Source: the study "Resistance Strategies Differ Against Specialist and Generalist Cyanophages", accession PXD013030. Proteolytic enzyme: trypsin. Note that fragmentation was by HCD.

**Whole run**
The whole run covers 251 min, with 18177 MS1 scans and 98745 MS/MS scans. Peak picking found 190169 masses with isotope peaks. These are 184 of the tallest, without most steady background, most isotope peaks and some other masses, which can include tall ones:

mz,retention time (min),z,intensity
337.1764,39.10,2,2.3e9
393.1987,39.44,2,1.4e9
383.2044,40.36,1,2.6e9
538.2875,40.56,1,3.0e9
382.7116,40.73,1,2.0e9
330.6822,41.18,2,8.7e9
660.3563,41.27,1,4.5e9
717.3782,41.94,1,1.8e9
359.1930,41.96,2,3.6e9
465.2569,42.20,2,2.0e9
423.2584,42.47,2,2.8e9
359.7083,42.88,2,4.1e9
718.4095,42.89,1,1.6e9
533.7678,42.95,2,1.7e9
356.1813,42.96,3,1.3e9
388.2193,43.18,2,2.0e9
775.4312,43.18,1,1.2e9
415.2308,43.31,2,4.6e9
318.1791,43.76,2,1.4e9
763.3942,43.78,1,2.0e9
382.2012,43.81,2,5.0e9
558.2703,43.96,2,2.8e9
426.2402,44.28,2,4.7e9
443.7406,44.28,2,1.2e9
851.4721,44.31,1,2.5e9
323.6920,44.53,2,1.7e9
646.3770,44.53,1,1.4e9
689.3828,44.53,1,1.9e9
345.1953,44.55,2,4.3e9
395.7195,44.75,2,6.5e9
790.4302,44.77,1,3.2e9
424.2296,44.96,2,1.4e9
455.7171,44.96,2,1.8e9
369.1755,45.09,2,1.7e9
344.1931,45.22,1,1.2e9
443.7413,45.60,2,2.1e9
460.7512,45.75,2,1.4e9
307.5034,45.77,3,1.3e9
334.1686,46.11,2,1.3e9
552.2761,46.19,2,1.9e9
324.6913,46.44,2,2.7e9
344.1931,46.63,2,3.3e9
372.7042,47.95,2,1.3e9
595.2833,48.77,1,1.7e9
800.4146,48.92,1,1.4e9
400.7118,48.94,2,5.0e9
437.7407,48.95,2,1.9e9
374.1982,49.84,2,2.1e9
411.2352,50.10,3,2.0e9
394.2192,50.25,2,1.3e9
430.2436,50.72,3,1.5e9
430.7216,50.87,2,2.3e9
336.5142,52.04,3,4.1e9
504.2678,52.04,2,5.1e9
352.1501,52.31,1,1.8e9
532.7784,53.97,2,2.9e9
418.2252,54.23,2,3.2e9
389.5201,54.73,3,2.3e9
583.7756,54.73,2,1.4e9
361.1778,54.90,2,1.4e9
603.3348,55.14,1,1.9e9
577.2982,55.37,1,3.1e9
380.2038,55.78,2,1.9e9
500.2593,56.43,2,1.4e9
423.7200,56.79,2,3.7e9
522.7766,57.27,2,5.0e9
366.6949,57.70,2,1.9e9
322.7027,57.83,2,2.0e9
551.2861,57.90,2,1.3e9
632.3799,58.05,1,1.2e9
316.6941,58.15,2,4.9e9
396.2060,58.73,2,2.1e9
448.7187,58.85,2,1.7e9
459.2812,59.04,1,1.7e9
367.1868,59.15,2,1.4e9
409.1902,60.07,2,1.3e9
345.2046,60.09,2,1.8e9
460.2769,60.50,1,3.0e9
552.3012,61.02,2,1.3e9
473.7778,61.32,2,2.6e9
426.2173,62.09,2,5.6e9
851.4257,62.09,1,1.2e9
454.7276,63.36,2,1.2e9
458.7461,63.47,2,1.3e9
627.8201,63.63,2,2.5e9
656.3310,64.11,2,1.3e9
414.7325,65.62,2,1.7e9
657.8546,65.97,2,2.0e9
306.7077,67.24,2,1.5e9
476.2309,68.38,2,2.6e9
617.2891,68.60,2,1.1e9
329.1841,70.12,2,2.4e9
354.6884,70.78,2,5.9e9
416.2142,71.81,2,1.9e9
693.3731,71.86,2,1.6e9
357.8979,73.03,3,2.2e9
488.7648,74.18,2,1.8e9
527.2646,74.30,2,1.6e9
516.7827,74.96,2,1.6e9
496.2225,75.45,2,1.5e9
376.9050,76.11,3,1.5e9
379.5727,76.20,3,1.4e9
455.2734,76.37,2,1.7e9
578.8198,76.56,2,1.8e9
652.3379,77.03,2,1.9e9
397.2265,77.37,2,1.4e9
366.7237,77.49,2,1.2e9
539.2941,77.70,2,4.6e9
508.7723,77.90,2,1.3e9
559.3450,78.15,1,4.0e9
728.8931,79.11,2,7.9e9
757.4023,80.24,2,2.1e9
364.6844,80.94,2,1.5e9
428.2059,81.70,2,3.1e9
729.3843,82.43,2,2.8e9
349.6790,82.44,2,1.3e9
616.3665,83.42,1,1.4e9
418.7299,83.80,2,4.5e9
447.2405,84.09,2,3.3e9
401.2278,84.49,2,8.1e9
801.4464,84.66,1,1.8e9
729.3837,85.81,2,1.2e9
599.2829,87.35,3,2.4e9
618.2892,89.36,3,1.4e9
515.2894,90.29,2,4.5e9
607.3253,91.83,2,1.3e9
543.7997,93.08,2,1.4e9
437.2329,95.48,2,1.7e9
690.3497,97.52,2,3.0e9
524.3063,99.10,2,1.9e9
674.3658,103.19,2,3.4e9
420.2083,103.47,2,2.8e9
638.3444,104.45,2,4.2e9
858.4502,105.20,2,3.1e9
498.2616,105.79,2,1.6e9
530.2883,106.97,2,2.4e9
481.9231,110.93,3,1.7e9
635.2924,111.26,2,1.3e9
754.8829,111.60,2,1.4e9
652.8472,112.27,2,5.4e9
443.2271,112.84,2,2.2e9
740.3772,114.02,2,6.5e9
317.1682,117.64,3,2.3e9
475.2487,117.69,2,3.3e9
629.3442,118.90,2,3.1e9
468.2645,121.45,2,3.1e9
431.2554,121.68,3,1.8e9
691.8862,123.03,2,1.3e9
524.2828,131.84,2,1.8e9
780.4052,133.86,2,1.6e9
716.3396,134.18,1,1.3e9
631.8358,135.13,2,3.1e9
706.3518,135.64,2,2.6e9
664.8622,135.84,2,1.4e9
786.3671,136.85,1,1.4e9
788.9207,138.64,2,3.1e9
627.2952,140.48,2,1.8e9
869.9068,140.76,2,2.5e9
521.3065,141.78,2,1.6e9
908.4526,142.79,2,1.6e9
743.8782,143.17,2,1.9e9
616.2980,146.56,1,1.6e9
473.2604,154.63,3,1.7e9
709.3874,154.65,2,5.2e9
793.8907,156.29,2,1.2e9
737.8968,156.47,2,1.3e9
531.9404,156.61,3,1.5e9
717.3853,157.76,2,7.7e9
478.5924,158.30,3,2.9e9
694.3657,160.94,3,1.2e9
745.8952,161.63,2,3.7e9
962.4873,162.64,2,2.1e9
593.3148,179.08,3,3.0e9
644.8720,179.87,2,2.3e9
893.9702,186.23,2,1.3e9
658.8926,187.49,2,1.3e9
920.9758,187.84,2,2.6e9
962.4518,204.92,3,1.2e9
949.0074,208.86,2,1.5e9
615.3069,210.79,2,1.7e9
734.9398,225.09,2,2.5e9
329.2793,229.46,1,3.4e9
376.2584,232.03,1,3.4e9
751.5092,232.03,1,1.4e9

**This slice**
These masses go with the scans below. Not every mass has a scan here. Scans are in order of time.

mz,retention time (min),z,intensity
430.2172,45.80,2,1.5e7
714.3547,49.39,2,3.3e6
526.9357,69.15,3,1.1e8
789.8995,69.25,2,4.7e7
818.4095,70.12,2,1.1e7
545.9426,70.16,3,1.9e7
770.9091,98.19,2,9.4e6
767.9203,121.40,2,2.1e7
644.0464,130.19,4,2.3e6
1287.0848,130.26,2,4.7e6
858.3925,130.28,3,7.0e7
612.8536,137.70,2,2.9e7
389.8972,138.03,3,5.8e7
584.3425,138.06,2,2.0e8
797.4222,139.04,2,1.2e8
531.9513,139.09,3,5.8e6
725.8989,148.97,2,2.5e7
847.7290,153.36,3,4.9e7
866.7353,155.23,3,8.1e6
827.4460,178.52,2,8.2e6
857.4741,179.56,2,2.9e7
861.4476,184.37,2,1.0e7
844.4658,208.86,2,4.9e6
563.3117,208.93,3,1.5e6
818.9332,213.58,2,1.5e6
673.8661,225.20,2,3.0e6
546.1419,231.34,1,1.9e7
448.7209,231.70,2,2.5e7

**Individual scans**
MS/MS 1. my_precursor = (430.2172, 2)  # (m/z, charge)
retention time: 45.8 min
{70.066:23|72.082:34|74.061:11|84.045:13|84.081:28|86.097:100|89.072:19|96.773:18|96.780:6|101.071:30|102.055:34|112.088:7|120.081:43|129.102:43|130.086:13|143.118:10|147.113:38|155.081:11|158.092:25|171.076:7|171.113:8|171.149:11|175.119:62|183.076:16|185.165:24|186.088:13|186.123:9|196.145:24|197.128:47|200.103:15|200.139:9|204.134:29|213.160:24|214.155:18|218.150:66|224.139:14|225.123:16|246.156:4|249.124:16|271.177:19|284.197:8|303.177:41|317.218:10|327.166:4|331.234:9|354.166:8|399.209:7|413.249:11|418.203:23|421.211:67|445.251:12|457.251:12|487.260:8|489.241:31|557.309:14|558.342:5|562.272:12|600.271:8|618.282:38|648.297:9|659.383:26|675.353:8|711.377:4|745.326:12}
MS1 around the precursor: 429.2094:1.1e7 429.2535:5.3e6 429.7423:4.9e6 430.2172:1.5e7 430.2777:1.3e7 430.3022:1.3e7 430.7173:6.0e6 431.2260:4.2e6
What each peak is: y1 at 175.119, y2 at 246.156, y3 at 303.177, y4 at 418.203, y5 at 489.241, y6 at 618.282, y1-NH3 at 158.092, y6-H2O at 600.271, b2-H2O at 224.139, b2-NH3 at 225.123, b3-NH3 at 354.166, a1 at 101.071, a2 at 214.155, p-H2O^2 at 421.211, imm E-H2O at 84.045, imm L/I at 86.097, imm E at 102.055, imm R-NH3 at 112.088
Peptide matches:
- QLEADGAR [98%]

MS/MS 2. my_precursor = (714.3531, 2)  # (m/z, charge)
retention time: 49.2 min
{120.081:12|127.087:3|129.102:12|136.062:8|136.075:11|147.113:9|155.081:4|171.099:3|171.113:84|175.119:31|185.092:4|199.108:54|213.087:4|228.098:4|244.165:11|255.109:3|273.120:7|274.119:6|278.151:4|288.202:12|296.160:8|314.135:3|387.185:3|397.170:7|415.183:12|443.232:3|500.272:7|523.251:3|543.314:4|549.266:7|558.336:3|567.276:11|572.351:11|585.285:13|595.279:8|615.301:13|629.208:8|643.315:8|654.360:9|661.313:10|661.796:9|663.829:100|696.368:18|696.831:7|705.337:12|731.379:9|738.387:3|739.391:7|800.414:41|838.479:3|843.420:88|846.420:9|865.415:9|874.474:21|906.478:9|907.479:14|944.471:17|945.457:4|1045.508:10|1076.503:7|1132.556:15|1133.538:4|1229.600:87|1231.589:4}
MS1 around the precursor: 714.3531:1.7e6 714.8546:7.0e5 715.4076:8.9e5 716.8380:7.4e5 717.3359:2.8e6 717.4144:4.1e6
What each peak is: y1 at 147.113, y8 at 843.420, y9 at 944.471, y10 at 1045.508, y11 at 1132.556, y12 at 1229.600, y12^2 at 615.301, y13^2 at 663.829, b2 at 199.108, b3 at 296.160, b6 at 585.285, y1-H2O at 129.102, b3-H2O at 278.151, b6-H2O at 567.276, a2 at 171.113, int. PS at 185.092, int. PSTT at 387.185, int. PPAQE at 523.251
Peptide matches:
- TPPSTTPPAQESSK [99%]

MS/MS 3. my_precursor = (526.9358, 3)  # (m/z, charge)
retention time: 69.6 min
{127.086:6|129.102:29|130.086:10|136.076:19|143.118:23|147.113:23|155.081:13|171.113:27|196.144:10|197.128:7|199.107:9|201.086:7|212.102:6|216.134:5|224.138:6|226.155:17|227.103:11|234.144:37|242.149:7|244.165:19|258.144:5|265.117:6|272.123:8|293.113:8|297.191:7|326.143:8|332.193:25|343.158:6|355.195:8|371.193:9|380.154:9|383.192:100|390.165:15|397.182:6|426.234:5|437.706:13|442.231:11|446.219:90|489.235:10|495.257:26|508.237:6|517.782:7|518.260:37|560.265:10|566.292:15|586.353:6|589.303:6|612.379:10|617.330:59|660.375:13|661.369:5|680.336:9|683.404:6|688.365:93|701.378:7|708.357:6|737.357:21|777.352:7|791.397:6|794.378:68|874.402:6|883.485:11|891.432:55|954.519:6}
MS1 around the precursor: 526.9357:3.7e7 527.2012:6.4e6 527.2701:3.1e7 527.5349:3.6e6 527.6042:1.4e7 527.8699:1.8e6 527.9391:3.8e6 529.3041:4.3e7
What each peak is: y1 at 147.113, y3 at 332.193, y4 at 495.257, y5 at 566.292, y6 at 680.336, y7 at 737.357, y8 at 794.378, y9 at 891.432, y9^2 at 446.219, b2 at 226.155, b3 at 355.195, b4 at 518.260, b5 at 617.330, b6 at 688.365, y1-H2O at 129.102, y1-NH3 at 130.086, y2-NH3 at 258.144, y8-NH3 at 777.352, y9-NH3 at 874.402, y9-NH3^2 at 437.706, a6 at 660.375, int. PG-CO at 127.086, int. VA-CO at 143.118, int. PG at 155.081, int. VA at 171.113, int. PE-CO at 199.107, int. PGG at 212.102, int. PE at 227.103, int. EY-CO at 265.117, int. EY at 293.113, int. PEY at 390.165, int. PGGNA at 397.182, int. PEYV at 489.235, imm Y at 136.076
Peptide matches:
- KPEYVAPGGNAYGQK [99%]

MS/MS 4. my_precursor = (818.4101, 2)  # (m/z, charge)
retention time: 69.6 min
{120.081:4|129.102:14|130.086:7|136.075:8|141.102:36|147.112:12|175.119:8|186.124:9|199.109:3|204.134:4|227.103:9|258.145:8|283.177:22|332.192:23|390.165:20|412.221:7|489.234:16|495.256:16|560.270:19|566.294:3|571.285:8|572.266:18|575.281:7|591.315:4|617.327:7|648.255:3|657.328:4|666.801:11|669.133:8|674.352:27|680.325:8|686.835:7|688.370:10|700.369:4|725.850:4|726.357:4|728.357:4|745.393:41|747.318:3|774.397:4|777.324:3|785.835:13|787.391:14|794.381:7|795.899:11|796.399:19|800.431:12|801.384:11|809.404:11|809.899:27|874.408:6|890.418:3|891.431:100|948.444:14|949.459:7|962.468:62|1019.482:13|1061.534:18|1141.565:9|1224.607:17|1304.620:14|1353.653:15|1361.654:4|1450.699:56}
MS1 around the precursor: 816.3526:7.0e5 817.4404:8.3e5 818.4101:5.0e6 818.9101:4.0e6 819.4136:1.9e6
Compared with scan 3, the neutral mass is about 57.02 Da heavier. Shared peaks include scan 3's y1, y3, y4, y5, y6, y8 and y9. Shifted by that mass: scan 3's b2 to 283.177, b3 to 412.221, b4 to 575.281, b5 to 674.352, b6 to 745.393.
What each peak is: y1 at 147.112, y3 at 332.192, y4 at 495.256, y5 at 566.294, y6 at 680.325, y8 at 794.381, y9 at 891.431, y10 at 962.468, y11 at 1061.534, y12 at 1224.607, y13 at 1353.653, y14 at 1450.699, y14^2 at 725.850, b2 at 283.177, b3 at 412.221, b4 at 575.281, b5 at 674.352, b6 at 745.393, b11 at 1141.565, b11^2 at 571.285, b12 at 1304.620, b13 at 1361.654, y1-H2O at 129.102, y1-NH3 at 130.086, y2-NH3 at 258.145, y9-NH3 at 874.408, b5-NH3 at 657.328, b6-NH3 at 728.357, p-H2O^2 at 809.404, p-NH3^2 at 809.899, int. PE-CO at 199.109, int. PE at 227.103, int. PEY at 390.165, int. PEYV at 489.234, int. PEYVA at 560.270, imm Y at 136.075, y14^2 M+1 at 726.357
Peptide matches:
- K(+57.02)PEYVAPGGNAYGQK [55%]
- (+57.02)-KPEYVAPGGNAYGQK [35%]

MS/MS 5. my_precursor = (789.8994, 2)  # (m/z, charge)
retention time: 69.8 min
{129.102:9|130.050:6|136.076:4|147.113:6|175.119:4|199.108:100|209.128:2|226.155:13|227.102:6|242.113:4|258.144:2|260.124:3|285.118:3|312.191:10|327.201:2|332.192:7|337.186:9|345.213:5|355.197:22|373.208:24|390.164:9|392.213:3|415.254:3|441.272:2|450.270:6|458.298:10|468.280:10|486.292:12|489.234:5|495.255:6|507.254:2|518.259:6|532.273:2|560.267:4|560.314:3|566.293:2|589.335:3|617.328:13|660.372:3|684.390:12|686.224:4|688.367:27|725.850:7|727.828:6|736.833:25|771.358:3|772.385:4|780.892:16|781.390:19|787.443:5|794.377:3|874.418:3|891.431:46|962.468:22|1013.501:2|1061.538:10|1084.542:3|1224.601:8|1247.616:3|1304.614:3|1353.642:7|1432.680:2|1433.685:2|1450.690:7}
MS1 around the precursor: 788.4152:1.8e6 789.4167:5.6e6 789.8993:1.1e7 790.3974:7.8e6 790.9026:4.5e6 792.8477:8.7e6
Same neutral mass as scan 3, in a different charge state and at about the same time. Recurring here: that scan's b5, b6, y1, y3, y4, y5, y8 and y9.
What each peak is: y1 at 147.113, y3 at 332.192, y4 at 495.255, y5 at 566.293, y8 at 794.377, y9 at 891.431, y10 at 962.468, y11 at 1061.538, y12 at 1224.601, y13 at 1353.642, y14 at 1450.690, y14^2 at 725.850, b2 at 226.155, b3 at 355.197, b4 at 518.259, b5 at 617.328, b6 at 688.367, b10 at 1013.501, b10^2 at 507.254, b11 at 1084.542, b13 at 1304.614, b14 at 1432.680, y1-H2O at 129.102, y2-NH3 at 258.144, b2-NH3 at 209.128, b3-H2O at 337.186, a3 at 327.201, a5 at 589.335, a6 at 660.372, p-H2O^2 at 780.892, p-NH3^2 at 781.390, int. PE-CO at 199.108, int. PE at 227.102, int. PEY at 390.164, int. PEYV at 489.234, int. PEYVA at 560.267, imm Y at 136.076, b14 M+1 at 1433.685
Peptide matches:
- KPEYVAPGGNAYGQK [99%]

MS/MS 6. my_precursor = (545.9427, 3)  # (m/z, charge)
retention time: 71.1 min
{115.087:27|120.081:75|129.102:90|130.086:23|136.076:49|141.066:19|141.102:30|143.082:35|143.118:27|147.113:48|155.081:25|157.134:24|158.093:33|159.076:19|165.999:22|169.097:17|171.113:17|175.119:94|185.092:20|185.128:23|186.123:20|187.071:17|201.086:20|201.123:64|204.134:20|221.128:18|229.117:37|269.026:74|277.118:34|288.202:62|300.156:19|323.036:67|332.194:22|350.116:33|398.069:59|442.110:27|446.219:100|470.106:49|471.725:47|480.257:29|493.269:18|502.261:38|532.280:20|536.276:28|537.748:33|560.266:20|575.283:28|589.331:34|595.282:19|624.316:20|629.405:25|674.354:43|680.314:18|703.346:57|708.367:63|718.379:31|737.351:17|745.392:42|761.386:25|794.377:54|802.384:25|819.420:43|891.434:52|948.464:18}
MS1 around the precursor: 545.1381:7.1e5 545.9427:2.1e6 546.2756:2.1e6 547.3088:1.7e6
What each peak is: y1 at 147.113, y3 at 332.194, y7 at 737.351, y8 at 794.377, y9 at 891.434, y9^2 at 446.219, b4 at 575.283, b5 at 674.354, b6 at 745.392, y1-H2O at 129.102, y1-NH3 at 130.086, imm Y at 136.076
Peptide matches:
- K(+57.02)PEYVAPGGNAYGQK [40%]
- (+57.02)-KPEYVAPGGNAYGQK [30%]

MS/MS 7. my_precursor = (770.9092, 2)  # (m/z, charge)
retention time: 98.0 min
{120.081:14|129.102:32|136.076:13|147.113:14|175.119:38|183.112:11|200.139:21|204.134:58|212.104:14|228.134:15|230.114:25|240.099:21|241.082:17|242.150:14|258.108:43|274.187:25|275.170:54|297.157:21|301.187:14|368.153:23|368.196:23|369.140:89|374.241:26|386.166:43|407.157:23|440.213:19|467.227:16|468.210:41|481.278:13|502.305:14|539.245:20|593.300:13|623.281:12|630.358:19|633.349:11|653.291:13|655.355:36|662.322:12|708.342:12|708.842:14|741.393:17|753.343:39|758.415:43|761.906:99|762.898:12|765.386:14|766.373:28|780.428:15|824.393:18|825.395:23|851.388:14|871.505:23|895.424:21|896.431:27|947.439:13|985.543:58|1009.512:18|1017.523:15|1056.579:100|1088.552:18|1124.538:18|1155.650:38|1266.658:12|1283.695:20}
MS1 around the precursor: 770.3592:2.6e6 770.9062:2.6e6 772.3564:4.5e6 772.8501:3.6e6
What each peak is: y1 at 147.113, y2 at 204.134, y3 at 275.170, y4 at 374.241, y6 at 630.358, y7 at 758.415, y8 at 871.505, y9 at 985.543, y10 at 1056.579, y11 at 1155.650, y12 at 1283.695, b2 at 258.108, b3 at 386.166, y1-H2O at 129.102, y7-NH3 at 741.393, b2-H2O at 240.099, b2-NH3 at 241.082, b3-H2O at 368.153, b3-NH3 at 369.140, b4-H2O at 467.227, b4-NH3 at 468.210, b5-NH3 at 539.245, b6-NH3 at 653.291, b7-H2O at 765.386, b7-NH3 at 766.373, a2 at 230.114, p-H2O^2 at 761.906, int. QV-CO at 200.139, int. QV at 228.134, int. IQ at 242.150
Peptide matches:
- QEQVANIQQQVAGK [99%]

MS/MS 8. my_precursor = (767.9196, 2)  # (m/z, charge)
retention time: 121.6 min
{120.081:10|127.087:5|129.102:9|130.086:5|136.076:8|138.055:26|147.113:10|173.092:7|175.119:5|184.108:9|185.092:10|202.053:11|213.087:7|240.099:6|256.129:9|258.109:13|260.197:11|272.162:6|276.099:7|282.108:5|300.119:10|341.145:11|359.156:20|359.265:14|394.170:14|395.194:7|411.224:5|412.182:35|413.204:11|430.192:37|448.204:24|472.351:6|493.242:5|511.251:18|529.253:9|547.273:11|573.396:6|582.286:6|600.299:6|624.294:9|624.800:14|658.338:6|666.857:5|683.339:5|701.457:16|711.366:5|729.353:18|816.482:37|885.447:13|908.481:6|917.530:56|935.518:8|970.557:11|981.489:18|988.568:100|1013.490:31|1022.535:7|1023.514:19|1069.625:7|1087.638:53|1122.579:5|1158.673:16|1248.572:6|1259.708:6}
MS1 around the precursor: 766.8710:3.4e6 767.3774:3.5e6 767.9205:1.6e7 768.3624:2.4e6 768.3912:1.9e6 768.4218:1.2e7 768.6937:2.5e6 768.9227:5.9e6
What each peak is: y1 at 147.113, y2 at 260.197, y3 at 359.265, y4 at 472.351, y5 at 573.396, y7 at 701.457, y8 at 816.482, y9 at 917.530, y10 at 988.568, y11 at 1087.638, y12 at 1158.673, b5 at 448.204, b6 at 547.273, y1-H2O at 129.102, y1-NH3 at 130.086, y10-H2O at 970.557, y11-H2O at 1069.625, b3-H2O at 258.109, b4-H2O at 359.156, b5-H2O at 430.192, b7-H2O at 600.299, int. TA at 173.092, int. TAV at 272.162
Peptide matches:
- SSTTAVATN(+0.98)GATIVLK [99%]

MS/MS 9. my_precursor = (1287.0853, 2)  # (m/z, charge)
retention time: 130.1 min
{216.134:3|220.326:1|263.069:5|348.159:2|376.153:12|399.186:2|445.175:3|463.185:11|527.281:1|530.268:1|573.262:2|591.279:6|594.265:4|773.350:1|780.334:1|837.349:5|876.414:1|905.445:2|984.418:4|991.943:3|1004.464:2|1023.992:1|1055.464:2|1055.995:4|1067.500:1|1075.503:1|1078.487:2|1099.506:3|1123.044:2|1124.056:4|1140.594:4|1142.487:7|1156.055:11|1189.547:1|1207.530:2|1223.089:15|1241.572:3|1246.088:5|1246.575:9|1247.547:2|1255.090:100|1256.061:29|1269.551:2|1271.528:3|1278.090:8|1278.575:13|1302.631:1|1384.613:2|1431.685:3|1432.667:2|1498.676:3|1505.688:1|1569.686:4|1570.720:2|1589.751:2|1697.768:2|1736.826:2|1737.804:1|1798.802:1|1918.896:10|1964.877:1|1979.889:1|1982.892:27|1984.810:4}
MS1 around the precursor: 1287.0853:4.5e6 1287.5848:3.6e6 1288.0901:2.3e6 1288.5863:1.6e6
What each peak is: y5 at 594.265, y7 at 780.334, y8 at 837.349, y9 at 984.418, y10 at 1055.464, y11 at 1142.487, y12 at 1271.528, y13 at 1384.613, y14 at 1498.676, y15 at 1569.686, y16 at 1697.768, y17 at 1798.802, y19 at 1982.892, y19^2 at 991.943, y20^2 at 1055.995, y21^2 at 1099.506, y22^2 at 1156.055, b2 at 263.069, b3 at 376.153, b4 at 463.185, b5 at 591.279, b8 at 876.414, b9 at 1004.464, b10 at 1075.503, b11 at 1189.547, b12 at 1302.631, b13 at 1431.685, b15 at 1589.751, b16 at 1736.826, b19 at 1979.889, y5-CH4SO at 530.268, y8-CH4SO at 773.350, y11-CH4SO at 1078.487, y12-CH4SO at 1207.530, y15-CH4SO at 1505.688, y19-CH4SO at 1918.896, y19-H2O at 1964.877, y20-CH4SO^2 at 1023.992, y22-CH4SO^2 at 1124.056, b4-CH4SO at 399.186, b4-H2O at 445.175, b5-CH4SO at 527.281, b5-H2O at 573.262, a3 at 348.159, p-CH4SO^2 at 1255.090, p-H2O^2 at 1278.090, p-NH3^2 at 1278.575, int. SK at 216.134
Peptide matches:
- M(+15.99)DLSKPSTQANLESAFGGESM(+15.99)ANR [99%]

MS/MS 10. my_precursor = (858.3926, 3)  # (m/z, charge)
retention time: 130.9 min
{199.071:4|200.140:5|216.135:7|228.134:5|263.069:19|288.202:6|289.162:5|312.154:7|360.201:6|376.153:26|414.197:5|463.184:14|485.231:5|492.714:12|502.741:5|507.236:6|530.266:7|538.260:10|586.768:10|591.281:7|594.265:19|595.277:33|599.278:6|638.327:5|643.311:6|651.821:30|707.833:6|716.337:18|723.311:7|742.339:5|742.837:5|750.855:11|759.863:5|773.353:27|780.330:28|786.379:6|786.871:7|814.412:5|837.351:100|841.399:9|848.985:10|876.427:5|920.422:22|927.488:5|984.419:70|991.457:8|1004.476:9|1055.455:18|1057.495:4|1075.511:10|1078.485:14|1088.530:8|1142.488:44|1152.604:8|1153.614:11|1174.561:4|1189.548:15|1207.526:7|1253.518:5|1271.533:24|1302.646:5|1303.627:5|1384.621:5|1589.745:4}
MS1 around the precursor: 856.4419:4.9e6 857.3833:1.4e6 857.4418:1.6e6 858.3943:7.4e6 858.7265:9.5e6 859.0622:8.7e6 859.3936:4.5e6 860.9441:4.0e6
The same neutral mass as scan 9, at another charge. Recurring here: that scan's y5, y7, y8, y9, y10, y11, y12 and y13.
What each peak is: y2 at 289.162, y3 at 360.201, y4 at 507.236, y5 at 594.265, y6 at 723.311, y7 at 780.330, y8 at 837.351, y9 at 984.419, y9^2 at 492.714, y10 at 1055.455, y11 at 1142.488, y12 at 1271.533, y13 at 1384.621, b2 at 263.069, b3 at 376.153, b4 at 463.184, b5 at 591.281, b8 at 876.427, b9 at 1004.476, b9^2 at 502.741, b10 at 1075.511, b10^2 at 538.260, b11 at 1189.548, b11^2 at 595.277, b12 at 1302.646, b12^2 at 651.821, b13^2 at 716.337, b14^2 at 759.863, b15 at 1589.745, y5-CH4SO at 530.266, y8-CH4SO at 773.353, y9-CH4SO at 920.422, y10-CH4SO at 991.457, y11-CH4SO at 1078.485, y12-CH4SO at 1207.526, y12-H2O at 1253.518, b2-CH4SO at 199.071, b3-CH4SO at 312.154, b10-H2O at 1057.495, b11-NH3^2 at 586.768, b12-NH3^2 at 643.311, b13-NH3^2 at 707.833, b14-H2O^2 at 750.855, b15-H2O^2 at 786.379, b15-NH3^2 at 786.871, int. NL-CO at 200.140, int. SK at 216.135, int. NL at 228.134, int. PSTQ at 414.197, int. PSTQAN at 599.278
Peptide matches:
- M(+15.99)DLSKPSTQANLESAFGGESM(+15.99)ANR [99%]

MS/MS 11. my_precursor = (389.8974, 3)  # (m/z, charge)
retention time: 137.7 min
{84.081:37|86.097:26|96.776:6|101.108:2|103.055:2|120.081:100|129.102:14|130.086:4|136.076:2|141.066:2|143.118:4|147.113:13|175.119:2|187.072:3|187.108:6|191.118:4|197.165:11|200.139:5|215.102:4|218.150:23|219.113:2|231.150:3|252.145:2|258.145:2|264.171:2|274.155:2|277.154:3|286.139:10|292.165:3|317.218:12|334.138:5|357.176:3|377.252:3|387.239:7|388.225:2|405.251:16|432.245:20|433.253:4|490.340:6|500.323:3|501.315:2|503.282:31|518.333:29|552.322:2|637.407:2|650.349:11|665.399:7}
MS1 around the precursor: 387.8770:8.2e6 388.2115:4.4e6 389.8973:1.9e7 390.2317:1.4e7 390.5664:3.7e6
What each peak is: y1 at 147.113, y2 at 218.150, y3 at 317.218, y4 at 432.245, y5 at 503.282, y5^2 at 252.145, y6 at 650.349, b2 at 292.165, b3 at 405.251, b4 at 518.333, b5 at 665.399, y1-H2O at 129.102, y1-NH3 at 130.086, y2-H2O at 200.139, b2-H2O at 274.155, b3-H2O at 387.239, b3-NH3 at 388.225, b4-H2O at 500.323, a1 at 101.108, a2 at 264.171, a3 at 377.252, a4 at 490.340, a5 at 637.407, int. AD at 187.072, int. DV-CO at 187.108, int. FA-CO at 191.118, int. DV at 215.102, int. FA at 219.113, int. YL at 277.154, int. ADV at 286.139, int. FAD at 334.138, int. ADVA at 357.176, imm K-NH3 at 84.081, imm L/I at 86.097, imm F at 120.081, imm Y at 136.076
Peptide matches:
- KYLLFADVAK [99%]

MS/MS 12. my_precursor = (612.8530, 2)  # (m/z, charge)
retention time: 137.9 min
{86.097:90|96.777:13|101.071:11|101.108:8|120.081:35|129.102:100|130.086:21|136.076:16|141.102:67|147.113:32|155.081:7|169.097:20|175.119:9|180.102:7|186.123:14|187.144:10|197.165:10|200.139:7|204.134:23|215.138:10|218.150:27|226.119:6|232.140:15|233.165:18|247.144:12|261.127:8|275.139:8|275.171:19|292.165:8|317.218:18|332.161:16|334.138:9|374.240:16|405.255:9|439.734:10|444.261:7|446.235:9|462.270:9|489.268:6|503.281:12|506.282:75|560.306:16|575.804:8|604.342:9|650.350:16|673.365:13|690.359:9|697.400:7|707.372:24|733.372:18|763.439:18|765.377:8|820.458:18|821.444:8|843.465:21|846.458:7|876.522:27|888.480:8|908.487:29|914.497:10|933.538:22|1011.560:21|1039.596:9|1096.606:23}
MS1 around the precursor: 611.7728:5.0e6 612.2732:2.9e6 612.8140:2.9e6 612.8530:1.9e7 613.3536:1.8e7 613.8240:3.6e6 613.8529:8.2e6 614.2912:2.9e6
What each peak is: y1 at 147.113, y2 at 218.150, y3 at 317.218, y5 at 503.281, y6 at 650.350, y7 at 763.439, y8 at 876.522, y9 at 1039.596, b1 at 186.123, b3 at 462.270, b7 at 908.487, y1-H2O at 129.102, y1-NH3 at 130.086, y2-H2O at 200.139, b2-NH3 at 332.161, b3-H2O at 444.261, b7-NH3^2 at 446.235, p-NH3^2 at 604.342, int. FAD at 334.138, imm L/I at 86.097, imm K at 101.108, imm F at 120.081, imm Y at 136.076
Peptide matches:
- (+57.02)-KYLLFADVAK [35%]
- KYLLFAD(+57.02)VAK [35%]
- K(+57.02)YLLFADVAK [5%]

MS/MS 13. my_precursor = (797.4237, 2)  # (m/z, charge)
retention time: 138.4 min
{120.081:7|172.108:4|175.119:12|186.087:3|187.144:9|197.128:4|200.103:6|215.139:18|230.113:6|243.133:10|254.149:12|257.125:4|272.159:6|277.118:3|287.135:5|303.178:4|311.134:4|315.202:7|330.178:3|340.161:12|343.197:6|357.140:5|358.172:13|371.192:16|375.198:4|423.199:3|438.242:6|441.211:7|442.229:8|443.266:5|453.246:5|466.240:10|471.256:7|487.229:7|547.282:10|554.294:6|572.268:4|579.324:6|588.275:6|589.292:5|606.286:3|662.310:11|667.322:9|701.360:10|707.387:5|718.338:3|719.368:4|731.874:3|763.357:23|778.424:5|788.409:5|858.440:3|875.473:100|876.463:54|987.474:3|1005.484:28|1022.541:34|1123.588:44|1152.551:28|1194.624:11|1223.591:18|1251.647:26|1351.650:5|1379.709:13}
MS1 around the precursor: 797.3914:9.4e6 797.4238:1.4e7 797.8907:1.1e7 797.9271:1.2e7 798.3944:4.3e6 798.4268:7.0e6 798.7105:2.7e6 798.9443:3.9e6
What each peak is: y1 at 175.119, y2 at 303.178, y3 at 466.240, y4 at 579.324, y5 at 707.387, y6 at 778.424, y7 at 875.473, y7^2 at 438.242, y8 at 1022.541, y9 at 1123.588, y10 at 1194.624, y11 at 1251.647, y13 at 1379.709, b2 at 215.139, b3 at 272.159, b4 at 343.197, b6 at 471.256, b8 at 719.368, y7-NH3 at 858.440, y14-H2O^2 at 731.874, b2-H2O at 197.128, b3-H2O at 254.149, b6-H2O at 453.246, b7-H2O at 554.294, b8-H2O at 701.360, a2 at 187.144, a4 at 315.202, int. AQ-CO at 172.108, int. GAG at 186.087, int. AQ at 200.103, int. TGA at 230.113, int. GAGA at 257.125, int. TGAG at 287.135, imm F at 120.081
Peptide matches:
- ITGAGATFPAQIYQR [99%]
Likely interfering peptide: LEQAFELTDATAER, charge 2, m/z 797.39; its peaks: b2 at 243.133, b3 at 371.192, y3 at 375.198, b4 at 442.229, y5 at 547.282, y6 at 662.310, b6 at 718.338, y7 at 763.357, y9 at 1005.484, y10 at 1152.551, y11 at 1223.591, y12 at 1351.650

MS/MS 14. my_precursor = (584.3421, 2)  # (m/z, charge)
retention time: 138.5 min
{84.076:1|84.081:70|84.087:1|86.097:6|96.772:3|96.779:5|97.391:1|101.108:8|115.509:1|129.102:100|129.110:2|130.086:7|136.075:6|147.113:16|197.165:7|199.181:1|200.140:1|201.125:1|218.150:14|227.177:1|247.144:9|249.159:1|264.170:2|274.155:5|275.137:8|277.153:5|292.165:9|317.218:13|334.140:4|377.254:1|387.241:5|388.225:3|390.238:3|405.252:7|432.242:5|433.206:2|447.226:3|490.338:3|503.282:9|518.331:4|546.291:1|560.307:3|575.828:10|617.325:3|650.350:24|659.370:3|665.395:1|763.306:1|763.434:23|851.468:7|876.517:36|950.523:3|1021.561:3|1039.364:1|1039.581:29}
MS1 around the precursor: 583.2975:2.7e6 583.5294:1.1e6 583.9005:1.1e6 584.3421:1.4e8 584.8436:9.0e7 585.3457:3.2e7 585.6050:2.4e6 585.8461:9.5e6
Same neutral mass as scan 11, at another charge. The peaks in common include that scan's b4, b5, y1, y2, y3, y4, y5 and y6.
What each peak is: y1 at 147.113, y2 at 218.150, y3 at 317.218, y4 at 432.242, y5 at 503.282, y6 at 650.350, y7 at 763.434, y8 at 876.517, y9 at 1039.581, b2 at 292.165, b3 at 405.252, b4 at 518.331, b5 at 665.395, b7 at 851.468, b9 at 1021.561, y1-H2O at 129.102, y1-NH3 at 130.086, y2-H2O at 200.140, y2-NH3 at 201.125, b2-H2O at 274.155, b2-NH3 at 275.137, b3-H2O at 387.241, b3-NH3 at 388.225, a1 at 101.108, a2 at 264.170, a3 at 377.254, a4 at 490.338, p-NH3^2 at 575.828, int. LL-CO at 199.181, int. LL at 227.177, int. YL-CO at 249.159, int. YL at 277.153, int. FAD at 334.140, int. YLL at 390.238, int. FADV at 433.206, int. LFAD at 447.226, imm K-NH3 at 84.081, imm L/I at 86.097, imm Y at 136.075
Peptide matches:
- KYLLFADVAK [99%]

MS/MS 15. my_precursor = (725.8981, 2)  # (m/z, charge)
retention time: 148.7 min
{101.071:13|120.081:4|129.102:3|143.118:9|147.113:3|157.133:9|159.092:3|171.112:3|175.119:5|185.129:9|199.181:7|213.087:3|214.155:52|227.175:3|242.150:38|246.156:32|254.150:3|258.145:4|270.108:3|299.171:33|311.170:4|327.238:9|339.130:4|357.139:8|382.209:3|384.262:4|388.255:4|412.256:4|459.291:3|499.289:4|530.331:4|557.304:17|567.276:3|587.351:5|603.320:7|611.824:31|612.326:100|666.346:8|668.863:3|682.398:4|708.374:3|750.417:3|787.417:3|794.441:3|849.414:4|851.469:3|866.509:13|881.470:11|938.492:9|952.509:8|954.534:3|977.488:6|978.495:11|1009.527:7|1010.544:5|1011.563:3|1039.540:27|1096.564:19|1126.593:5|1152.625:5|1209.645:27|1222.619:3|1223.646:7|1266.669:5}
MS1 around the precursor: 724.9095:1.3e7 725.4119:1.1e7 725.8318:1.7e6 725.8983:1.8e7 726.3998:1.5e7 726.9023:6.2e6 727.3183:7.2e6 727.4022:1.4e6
What each peak is: y1 at 147.113, y4 at 459.291, y5 at 530.331, y7 at 794.441, y8 at 881.470, y9 at 952.509, y10 at 1039.540, y11 at 1152.625, y12 at 1209.645, b2 at 242.150, b3 at 299.171, b4 at 412.256, b5 at 499.289, y1-H2O at 129.102, a1 at 101.071, a2 at 214.155, a4 at 384.262, int. GIS at 258.145
Peptide matches:
- (+57.02)-ALGISASTYAQALK [65%]

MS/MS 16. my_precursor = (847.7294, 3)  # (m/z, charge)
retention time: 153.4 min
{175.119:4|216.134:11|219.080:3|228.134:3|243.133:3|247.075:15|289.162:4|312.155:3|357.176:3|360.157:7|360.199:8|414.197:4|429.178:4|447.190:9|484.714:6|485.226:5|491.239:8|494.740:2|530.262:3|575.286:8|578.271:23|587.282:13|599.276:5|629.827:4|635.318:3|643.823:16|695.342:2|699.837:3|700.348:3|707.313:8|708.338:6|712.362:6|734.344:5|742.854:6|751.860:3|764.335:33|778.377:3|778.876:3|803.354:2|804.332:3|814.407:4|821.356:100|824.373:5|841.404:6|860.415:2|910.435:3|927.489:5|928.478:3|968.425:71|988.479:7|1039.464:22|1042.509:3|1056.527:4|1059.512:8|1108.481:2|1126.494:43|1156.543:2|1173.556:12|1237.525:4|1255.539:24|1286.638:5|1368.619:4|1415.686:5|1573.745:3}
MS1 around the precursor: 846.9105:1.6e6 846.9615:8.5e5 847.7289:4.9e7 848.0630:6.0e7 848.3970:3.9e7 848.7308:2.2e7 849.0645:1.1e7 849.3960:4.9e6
What each peak is: y1 at 175.119, y2 at 289.162, y3 at 360.199, y4 at 491.239, y5 at 578.271, y6 at 707.313, y7 at 764.335, y8 at 821.356, y9 at 968.425, y9^2 at 484.714, y10 at 1039.464, y11 at 1126.494, y12 at 1255.539, y13 at 1368.619, b2 at 247.075, b3 at 360.157, b4 at 447.190, b5 at 575.286, b8 at 860.415, b9 at 988.479, b9^2 at 494.740, b10 at 1059.512, b10^2 at 530.262, b11 at 1173.556, b11^2 at 587.282, b12 at 1286.638, b12^2 at 643.823, b13 at 1415.686, b13^2 at 708.338, b14^2 at 751.860, b15 at 1573.745, y8-H2O at 803.354, y8-NH3 at 804.332, y11-H2O at 1108.481, y12-H2O at 1237.525, b4-H2O at 429.178, b13-NH3^2 at 699.837, b14-H2O^2 at 742.854, b15-H2O^2 at 778.377, a2 at 219.080, int. SK at 216.134, int. NL at 228.134, int. LE at 243.133, int. NLE at 357.176, int. PSTQ at 414.197, int. PSTQAN at 599.276, b15-H2O^2 M+1 at 778.876
Peptide matches:
- MDLSKPSTQANLESAFGGESMANR [99%]

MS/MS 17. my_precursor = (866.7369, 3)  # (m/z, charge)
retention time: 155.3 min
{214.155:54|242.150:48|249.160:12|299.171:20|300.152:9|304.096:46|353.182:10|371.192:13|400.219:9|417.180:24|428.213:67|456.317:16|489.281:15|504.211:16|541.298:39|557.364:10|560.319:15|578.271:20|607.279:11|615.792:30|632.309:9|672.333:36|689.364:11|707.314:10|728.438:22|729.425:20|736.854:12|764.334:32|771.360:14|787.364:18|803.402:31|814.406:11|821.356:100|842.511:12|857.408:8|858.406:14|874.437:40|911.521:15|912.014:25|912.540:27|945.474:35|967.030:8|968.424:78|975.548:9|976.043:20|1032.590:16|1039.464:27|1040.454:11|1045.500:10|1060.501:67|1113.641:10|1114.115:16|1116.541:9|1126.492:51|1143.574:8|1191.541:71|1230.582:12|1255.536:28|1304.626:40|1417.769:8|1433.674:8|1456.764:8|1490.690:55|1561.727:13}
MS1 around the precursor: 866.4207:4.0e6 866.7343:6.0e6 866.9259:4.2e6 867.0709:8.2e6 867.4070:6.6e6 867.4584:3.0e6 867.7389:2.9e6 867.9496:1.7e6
Relative to scan 16, this peptide measures about 57.02 Da heavier. Shared peaks include scan 16's y5, y6, y7, y8, y9, y10, y11 and y12. Moved by the same mass: that scan's b2 to 304.096, b3 to 417.180, b4 to 504.211, b5 to 632.309, b9 to 1045.500.
What each peak is: y5 at 578.271, y6 at 707.314, y7 at 764.334, y8 at 821.356, y9 at 968.424, y10 at 1039.464, y11 at 1126.492, y12 at 1255.536, b2 at 304.096, b3 at 417.180, b4 at 504.211, b5 at 632.309, b9 at 1045.500, b10 at 1116.541, b11 at 1230.582, b11^2 at 615.792, b12^2 at 672.333, b13^2 at 736.854, b11-NH3^2 at 607.279, b14-H2O^2 at 771.360, int. ANL at 299.171, int. SKPS at 400.219, int. ANLE at 428.213
Peptide matches:
- (+57.02)-MDLSKPSTQANLESAFGGESMANR [55%]
- MD(+57.02)LSKPSTQANLESAFGGESMANR [10%]
- M(+57.02)DLSKPSTQANLESAFGGESMANR [5%]

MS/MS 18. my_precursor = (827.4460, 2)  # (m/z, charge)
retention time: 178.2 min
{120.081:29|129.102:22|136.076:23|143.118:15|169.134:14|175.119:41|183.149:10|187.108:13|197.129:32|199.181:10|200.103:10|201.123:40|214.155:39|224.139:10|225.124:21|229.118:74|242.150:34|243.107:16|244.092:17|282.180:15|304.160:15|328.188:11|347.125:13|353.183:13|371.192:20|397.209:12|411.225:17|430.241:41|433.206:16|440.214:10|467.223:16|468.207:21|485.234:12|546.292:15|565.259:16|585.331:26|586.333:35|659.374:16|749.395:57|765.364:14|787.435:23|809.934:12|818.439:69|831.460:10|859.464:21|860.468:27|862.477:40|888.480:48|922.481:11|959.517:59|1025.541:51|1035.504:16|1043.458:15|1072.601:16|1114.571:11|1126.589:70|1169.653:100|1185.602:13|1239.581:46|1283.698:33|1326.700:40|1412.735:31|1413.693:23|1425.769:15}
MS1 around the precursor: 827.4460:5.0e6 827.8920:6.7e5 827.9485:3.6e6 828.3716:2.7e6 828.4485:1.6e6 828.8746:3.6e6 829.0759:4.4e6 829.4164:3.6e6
What each peak is: y1 at 175.119, y2 at 304.160, y3 at 433.206, y4 at 546.292, y5 at 659.374, y6 at 787.435, y7 at 888.480, y8 at 959.517, y9 at 1072.601, y10 at 1169.653, y10^2 at 585.331, y11 at 1283.698, y12 at 1412.735, b2 at 242.150, b3 at 371.192, b4 at 485.234, b2-H2O at 224.139, b2-NH3 at 225.124, b3-H2O at 353.183, b4-H2O at 467.223, b4-NH3 at 468.207, b5-NH3 at 565.259, a2 at 214.155, p-H2O^2 at 818.439, int. EN at 244.092, int. PLA at 282.180
Peptide matches:
- QLENPLATQLLEER [99%]

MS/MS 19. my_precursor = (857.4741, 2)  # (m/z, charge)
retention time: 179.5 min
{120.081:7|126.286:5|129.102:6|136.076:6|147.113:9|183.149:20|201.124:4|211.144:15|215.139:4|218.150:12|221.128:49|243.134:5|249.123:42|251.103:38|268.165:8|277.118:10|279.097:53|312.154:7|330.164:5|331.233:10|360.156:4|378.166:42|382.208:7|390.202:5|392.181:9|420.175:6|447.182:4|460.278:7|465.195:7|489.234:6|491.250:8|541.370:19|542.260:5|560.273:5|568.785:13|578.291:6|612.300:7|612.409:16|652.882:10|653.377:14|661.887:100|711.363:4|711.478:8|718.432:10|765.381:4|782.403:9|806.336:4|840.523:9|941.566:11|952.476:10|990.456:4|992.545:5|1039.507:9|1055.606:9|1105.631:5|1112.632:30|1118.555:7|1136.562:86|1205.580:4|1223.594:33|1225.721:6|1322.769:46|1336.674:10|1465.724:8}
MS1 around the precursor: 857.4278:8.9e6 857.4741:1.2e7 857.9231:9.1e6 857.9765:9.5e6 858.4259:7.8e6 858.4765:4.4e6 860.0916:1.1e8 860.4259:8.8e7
What each peak is: y1 at 147.113, y2 at 218.150, y3 at 331.233, y5 at 541.370, y6 at 612.409, y7 at 711.478, y8 at 840.523, y9 at 941.566, y10 at 1055.606, y11 at 1112.632, y12 at 1225.721, y13 at 1322.769, y13^2 at 661.887, y14^2 at 718.432, b2 at 279.097, b3 at 392.181, b4 at 489.234, y1-H2O at 129.102, y2-NH3 at 201.124, y13-H2O^2 at 652.882, y13-NH3^2 at 653.377, a2 at 251.103, int. LP-CO at 183.149, int. LP at 211.144, int. PLG at 268.165, int. TEV-H2O at 312.154, int. TEV at 330.164, int. PLGN at 382.208, int. PLGNTE at 612.300, imm Y at 136.076
Peptide matches:
- DYLPLGNTEVAPIIAK [99%]

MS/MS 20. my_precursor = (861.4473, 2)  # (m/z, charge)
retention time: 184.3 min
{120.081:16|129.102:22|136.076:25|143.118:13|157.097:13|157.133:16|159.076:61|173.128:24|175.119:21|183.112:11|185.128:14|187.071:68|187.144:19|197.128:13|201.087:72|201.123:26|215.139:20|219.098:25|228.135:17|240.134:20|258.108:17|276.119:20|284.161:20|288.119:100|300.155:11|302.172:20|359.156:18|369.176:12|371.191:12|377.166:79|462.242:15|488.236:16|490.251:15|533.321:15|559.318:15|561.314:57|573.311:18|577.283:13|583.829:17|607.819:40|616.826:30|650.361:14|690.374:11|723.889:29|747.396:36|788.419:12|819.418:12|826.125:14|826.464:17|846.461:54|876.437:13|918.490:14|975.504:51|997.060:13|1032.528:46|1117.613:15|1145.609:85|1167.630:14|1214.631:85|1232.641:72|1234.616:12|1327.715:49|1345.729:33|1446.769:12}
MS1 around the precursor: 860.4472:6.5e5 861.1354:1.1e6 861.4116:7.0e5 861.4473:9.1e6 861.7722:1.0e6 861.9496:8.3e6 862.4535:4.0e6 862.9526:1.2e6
What each peak is: y2 at 219.098, y3 at 276.119, y4 at 377.166, y5 at 490.251, y6 at 577.283, y9 at 876.437, b2 at 157.097, b3 at 228.135, b5 at 462.242, b6 at 561.314, b7 at 747.396, b8 at 846.461, b9 at 975.504, b10 at 1032.528, b11 at 1145.609, b11^2 at 573.311, b12 at 1232.641, b12^2 at 616.826, b13 at 1345.729, b14 at 1446.769, b14^2 at 723.889, y2-H2O at 201.087, y3-H2O at 258.108, y4-H2O at 359.156, b12-H2O at 1214.631, b12-H2O^2 at 607.819, b13-H2O at 1327.715, a2 at 129.102, a6 at 533.321, a11 at 1117.613, int. TG at 159.076, int. LS-CO at 173.128, int. LS-H2O at 183.112, int. EG at 187.071, int. IT-CO at 187.144, int. IT-H2O at 197.128, int. LS at 201.123, int. IT at 215.139, int. SIT-H2O at 284.161, int. TGE at 288.119, int. EGL at 300.155, int. SIT at 302.172
Peptide matches:
- GVAPHVWVEGLSITGEA [99%]

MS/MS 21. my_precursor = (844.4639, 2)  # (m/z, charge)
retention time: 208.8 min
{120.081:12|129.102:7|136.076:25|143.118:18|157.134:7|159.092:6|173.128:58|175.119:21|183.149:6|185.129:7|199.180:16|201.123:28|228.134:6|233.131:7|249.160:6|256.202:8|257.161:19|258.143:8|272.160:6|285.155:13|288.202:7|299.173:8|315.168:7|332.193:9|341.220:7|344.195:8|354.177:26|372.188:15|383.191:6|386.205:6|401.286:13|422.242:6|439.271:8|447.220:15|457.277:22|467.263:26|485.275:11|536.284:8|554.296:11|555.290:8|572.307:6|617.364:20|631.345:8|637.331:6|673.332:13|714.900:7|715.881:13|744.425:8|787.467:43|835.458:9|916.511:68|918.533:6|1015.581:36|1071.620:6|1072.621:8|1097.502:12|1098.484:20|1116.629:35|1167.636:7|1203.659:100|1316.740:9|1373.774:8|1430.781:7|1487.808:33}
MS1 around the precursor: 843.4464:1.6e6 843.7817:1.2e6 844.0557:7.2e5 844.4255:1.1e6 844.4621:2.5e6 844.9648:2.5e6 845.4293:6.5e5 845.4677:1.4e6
What each peak is: y1 at 175.119, y2 at 288.202, y3 at 401.286, y5 at 617.364, y7 at 787.467, y8 at 916.511, y9 at 1015.581, y10 at 1116.629, y11 at 1203.659, y12 at 1316.740, y13 at 1373.774, y14 at 1430.781, y15 at 1487.808, b2 at 201.123, b3 at 258.143, b4 at 315.168, b5 at 372.188, b6 at 485.275, b7 at 572.307, b5-H2O at 354.177, b6-H2O at 467.263, b7-H2O at 554.296, a2 at 173.128, a5 at 344.195, a6 at 457.277, p-H2O^2 at 835.458, int. GGI at 228.134, int. GIT at 272.160, int. GGGI at 285.155
Peptide matches:
- TVGGGISTVEGITDLLR [99%]

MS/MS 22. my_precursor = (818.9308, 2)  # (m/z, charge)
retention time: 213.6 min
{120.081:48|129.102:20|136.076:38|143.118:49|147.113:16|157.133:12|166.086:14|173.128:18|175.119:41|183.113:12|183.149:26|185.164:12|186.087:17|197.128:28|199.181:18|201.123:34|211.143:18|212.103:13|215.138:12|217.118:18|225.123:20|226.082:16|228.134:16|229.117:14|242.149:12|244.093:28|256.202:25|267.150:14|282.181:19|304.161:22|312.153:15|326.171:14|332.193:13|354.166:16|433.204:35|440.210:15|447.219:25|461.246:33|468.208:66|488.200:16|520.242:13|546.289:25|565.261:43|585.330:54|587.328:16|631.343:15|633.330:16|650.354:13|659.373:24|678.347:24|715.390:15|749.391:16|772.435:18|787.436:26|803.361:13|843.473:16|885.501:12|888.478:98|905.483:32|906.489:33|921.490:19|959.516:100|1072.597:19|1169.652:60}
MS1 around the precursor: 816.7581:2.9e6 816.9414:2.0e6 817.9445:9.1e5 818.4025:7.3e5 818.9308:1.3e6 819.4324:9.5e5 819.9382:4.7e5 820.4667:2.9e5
Relative to scan 18, the neutral mass is about 17.03 Da lighter. Shared peaks include scan 18's y4, y5, y6, y7, y8, y9, y10 and y10^2. Shifted by that mass: scan 18's b2 to 225.123, b3 to 354.166, b4 to 468.208.
What each peak is: y1 at 175.119, y2 at 304.161, y3 at 433.204, y4 at 546.289, y5 at 659.373, y6 at 787.436, y7 at 888.478, y8 at 959.516, y9 at 1072.597, y10 at 1169.652, y10^2 at 585.330, b2 at 225.123, b3 at 354.166, b4 at 468.208, b5 at 565.261, b6 at 678.347, b7 at 749.391, a2 at 197.128, a3 at 326.171, a6 at 650.354, int. PL-CO at 183.149, int. PL at 211.143, int. NP at 212.103, int. EN-H2O at 226.082, int. QL at 242.149, int. EN at 244.093, int. PLA at 282.181
Peptide matches:
- (-17.03)-QLENPLATQLLEER [99%]

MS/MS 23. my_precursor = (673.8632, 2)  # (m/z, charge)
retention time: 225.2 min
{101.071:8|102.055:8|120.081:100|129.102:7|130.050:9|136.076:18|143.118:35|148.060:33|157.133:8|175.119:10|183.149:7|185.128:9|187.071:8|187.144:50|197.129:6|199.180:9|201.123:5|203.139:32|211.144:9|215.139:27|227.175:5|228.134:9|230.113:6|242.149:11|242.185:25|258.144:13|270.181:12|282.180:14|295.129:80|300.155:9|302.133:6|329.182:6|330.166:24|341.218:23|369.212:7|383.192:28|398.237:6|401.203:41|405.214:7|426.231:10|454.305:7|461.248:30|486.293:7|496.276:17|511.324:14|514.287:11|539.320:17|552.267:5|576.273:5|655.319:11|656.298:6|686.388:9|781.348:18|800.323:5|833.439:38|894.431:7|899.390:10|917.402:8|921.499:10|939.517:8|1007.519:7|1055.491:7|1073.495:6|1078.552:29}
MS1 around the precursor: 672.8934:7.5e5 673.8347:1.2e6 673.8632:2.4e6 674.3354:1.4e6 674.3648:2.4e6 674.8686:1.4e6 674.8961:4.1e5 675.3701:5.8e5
What each peak is: y1 at 148.060, y2 at 295.129, y5 at 552.267, y8 at 833.439, b2 at 215.139, b3 at 330.166, b4 at 401.203, b5 at 514.287, b10 at 939.517, y1-H2O at 130.050, b2-H2O at 197.129, b4-H2O at 383.192, b5-H2O at 496.276, b10-H2O at 921.499, a2 at 187.144, a5 at 486.293, int. AL-CO at 157.133, int. LP-CO at 183.149, int. AL at 185.128, int. DA at 187.071, int. LP at 211.144, int. SGL at 258.144, int. ALP at 282.180, int. IDA at 300.155, int. LASG at 329.182, int. PLAS at 369.212, int. SGLF at 405.214, int. PLASG at 426.231, int. PLASGL at 539.320, imm E at 102.055, imm F at 120.081
Peptide matches:
- TIDALPLASGLFE [99%]

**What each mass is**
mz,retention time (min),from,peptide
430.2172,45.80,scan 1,QLEADGAR
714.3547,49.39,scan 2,TPPSTTPPAQESSK
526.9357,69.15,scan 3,KPEYVAPGGNAYGQK
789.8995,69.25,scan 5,KPEYVAPGGNAYGQK
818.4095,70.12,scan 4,K(+57.02)PEYVAPGGNAYGQK (site uncertain)
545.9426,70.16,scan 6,K(+57.02)PEYVAPGGNAYGQK (only a guess)
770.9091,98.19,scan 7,QEQVANIQQQVAGK
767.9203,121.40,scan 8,SSTTAVATN(+0.98)GATIVLK
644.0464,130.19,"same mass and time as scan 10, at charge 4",M(+15.99)DLSKPSTQANLESAFGGESM(+15.99)ANR
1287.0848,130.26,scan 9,M(+15.99)DLSKPSTQANLESAFGGESM(+15.99)ANR
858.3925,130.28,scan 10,M(+15.99)DLSKPSTQANLESAFGGESM(+15.99)ANR
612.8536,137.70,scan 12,(+57.02)-KYLLFADVAK (only a guess)
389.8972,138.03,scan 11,KYLLFADVAK
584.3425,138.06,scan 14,KYLLFADVAK
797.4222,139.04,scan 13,ITGAGATFPAQIYQR
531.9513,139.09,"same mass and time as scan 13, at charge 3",ITGAGATFPAQIYQR
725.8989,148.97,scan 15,(+57.02)-ALGISASTYAQALK (uncertain)
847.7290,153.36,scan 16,MDLSKPSTQANLESAFGGESMANR
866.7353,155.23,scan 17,(+57.02)-MDLSKPSTQANLESAFGGESMANR (uncertain)
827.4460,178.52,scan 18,QLENPLATQLLEER
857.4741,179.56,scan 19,DYLPLGNTEVAPIIAK
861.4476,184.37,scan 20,GVAPHVWVEGLSITGEA
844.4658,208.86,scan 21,TVGGGISTVEGITDLLR
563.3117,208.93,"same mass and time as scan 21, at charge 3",TVGGGISTVEGITDLLR
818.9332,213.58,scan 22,(-17.03)-QLENPLATQLLEER
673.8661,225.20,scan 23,TIDALPLASGLFE
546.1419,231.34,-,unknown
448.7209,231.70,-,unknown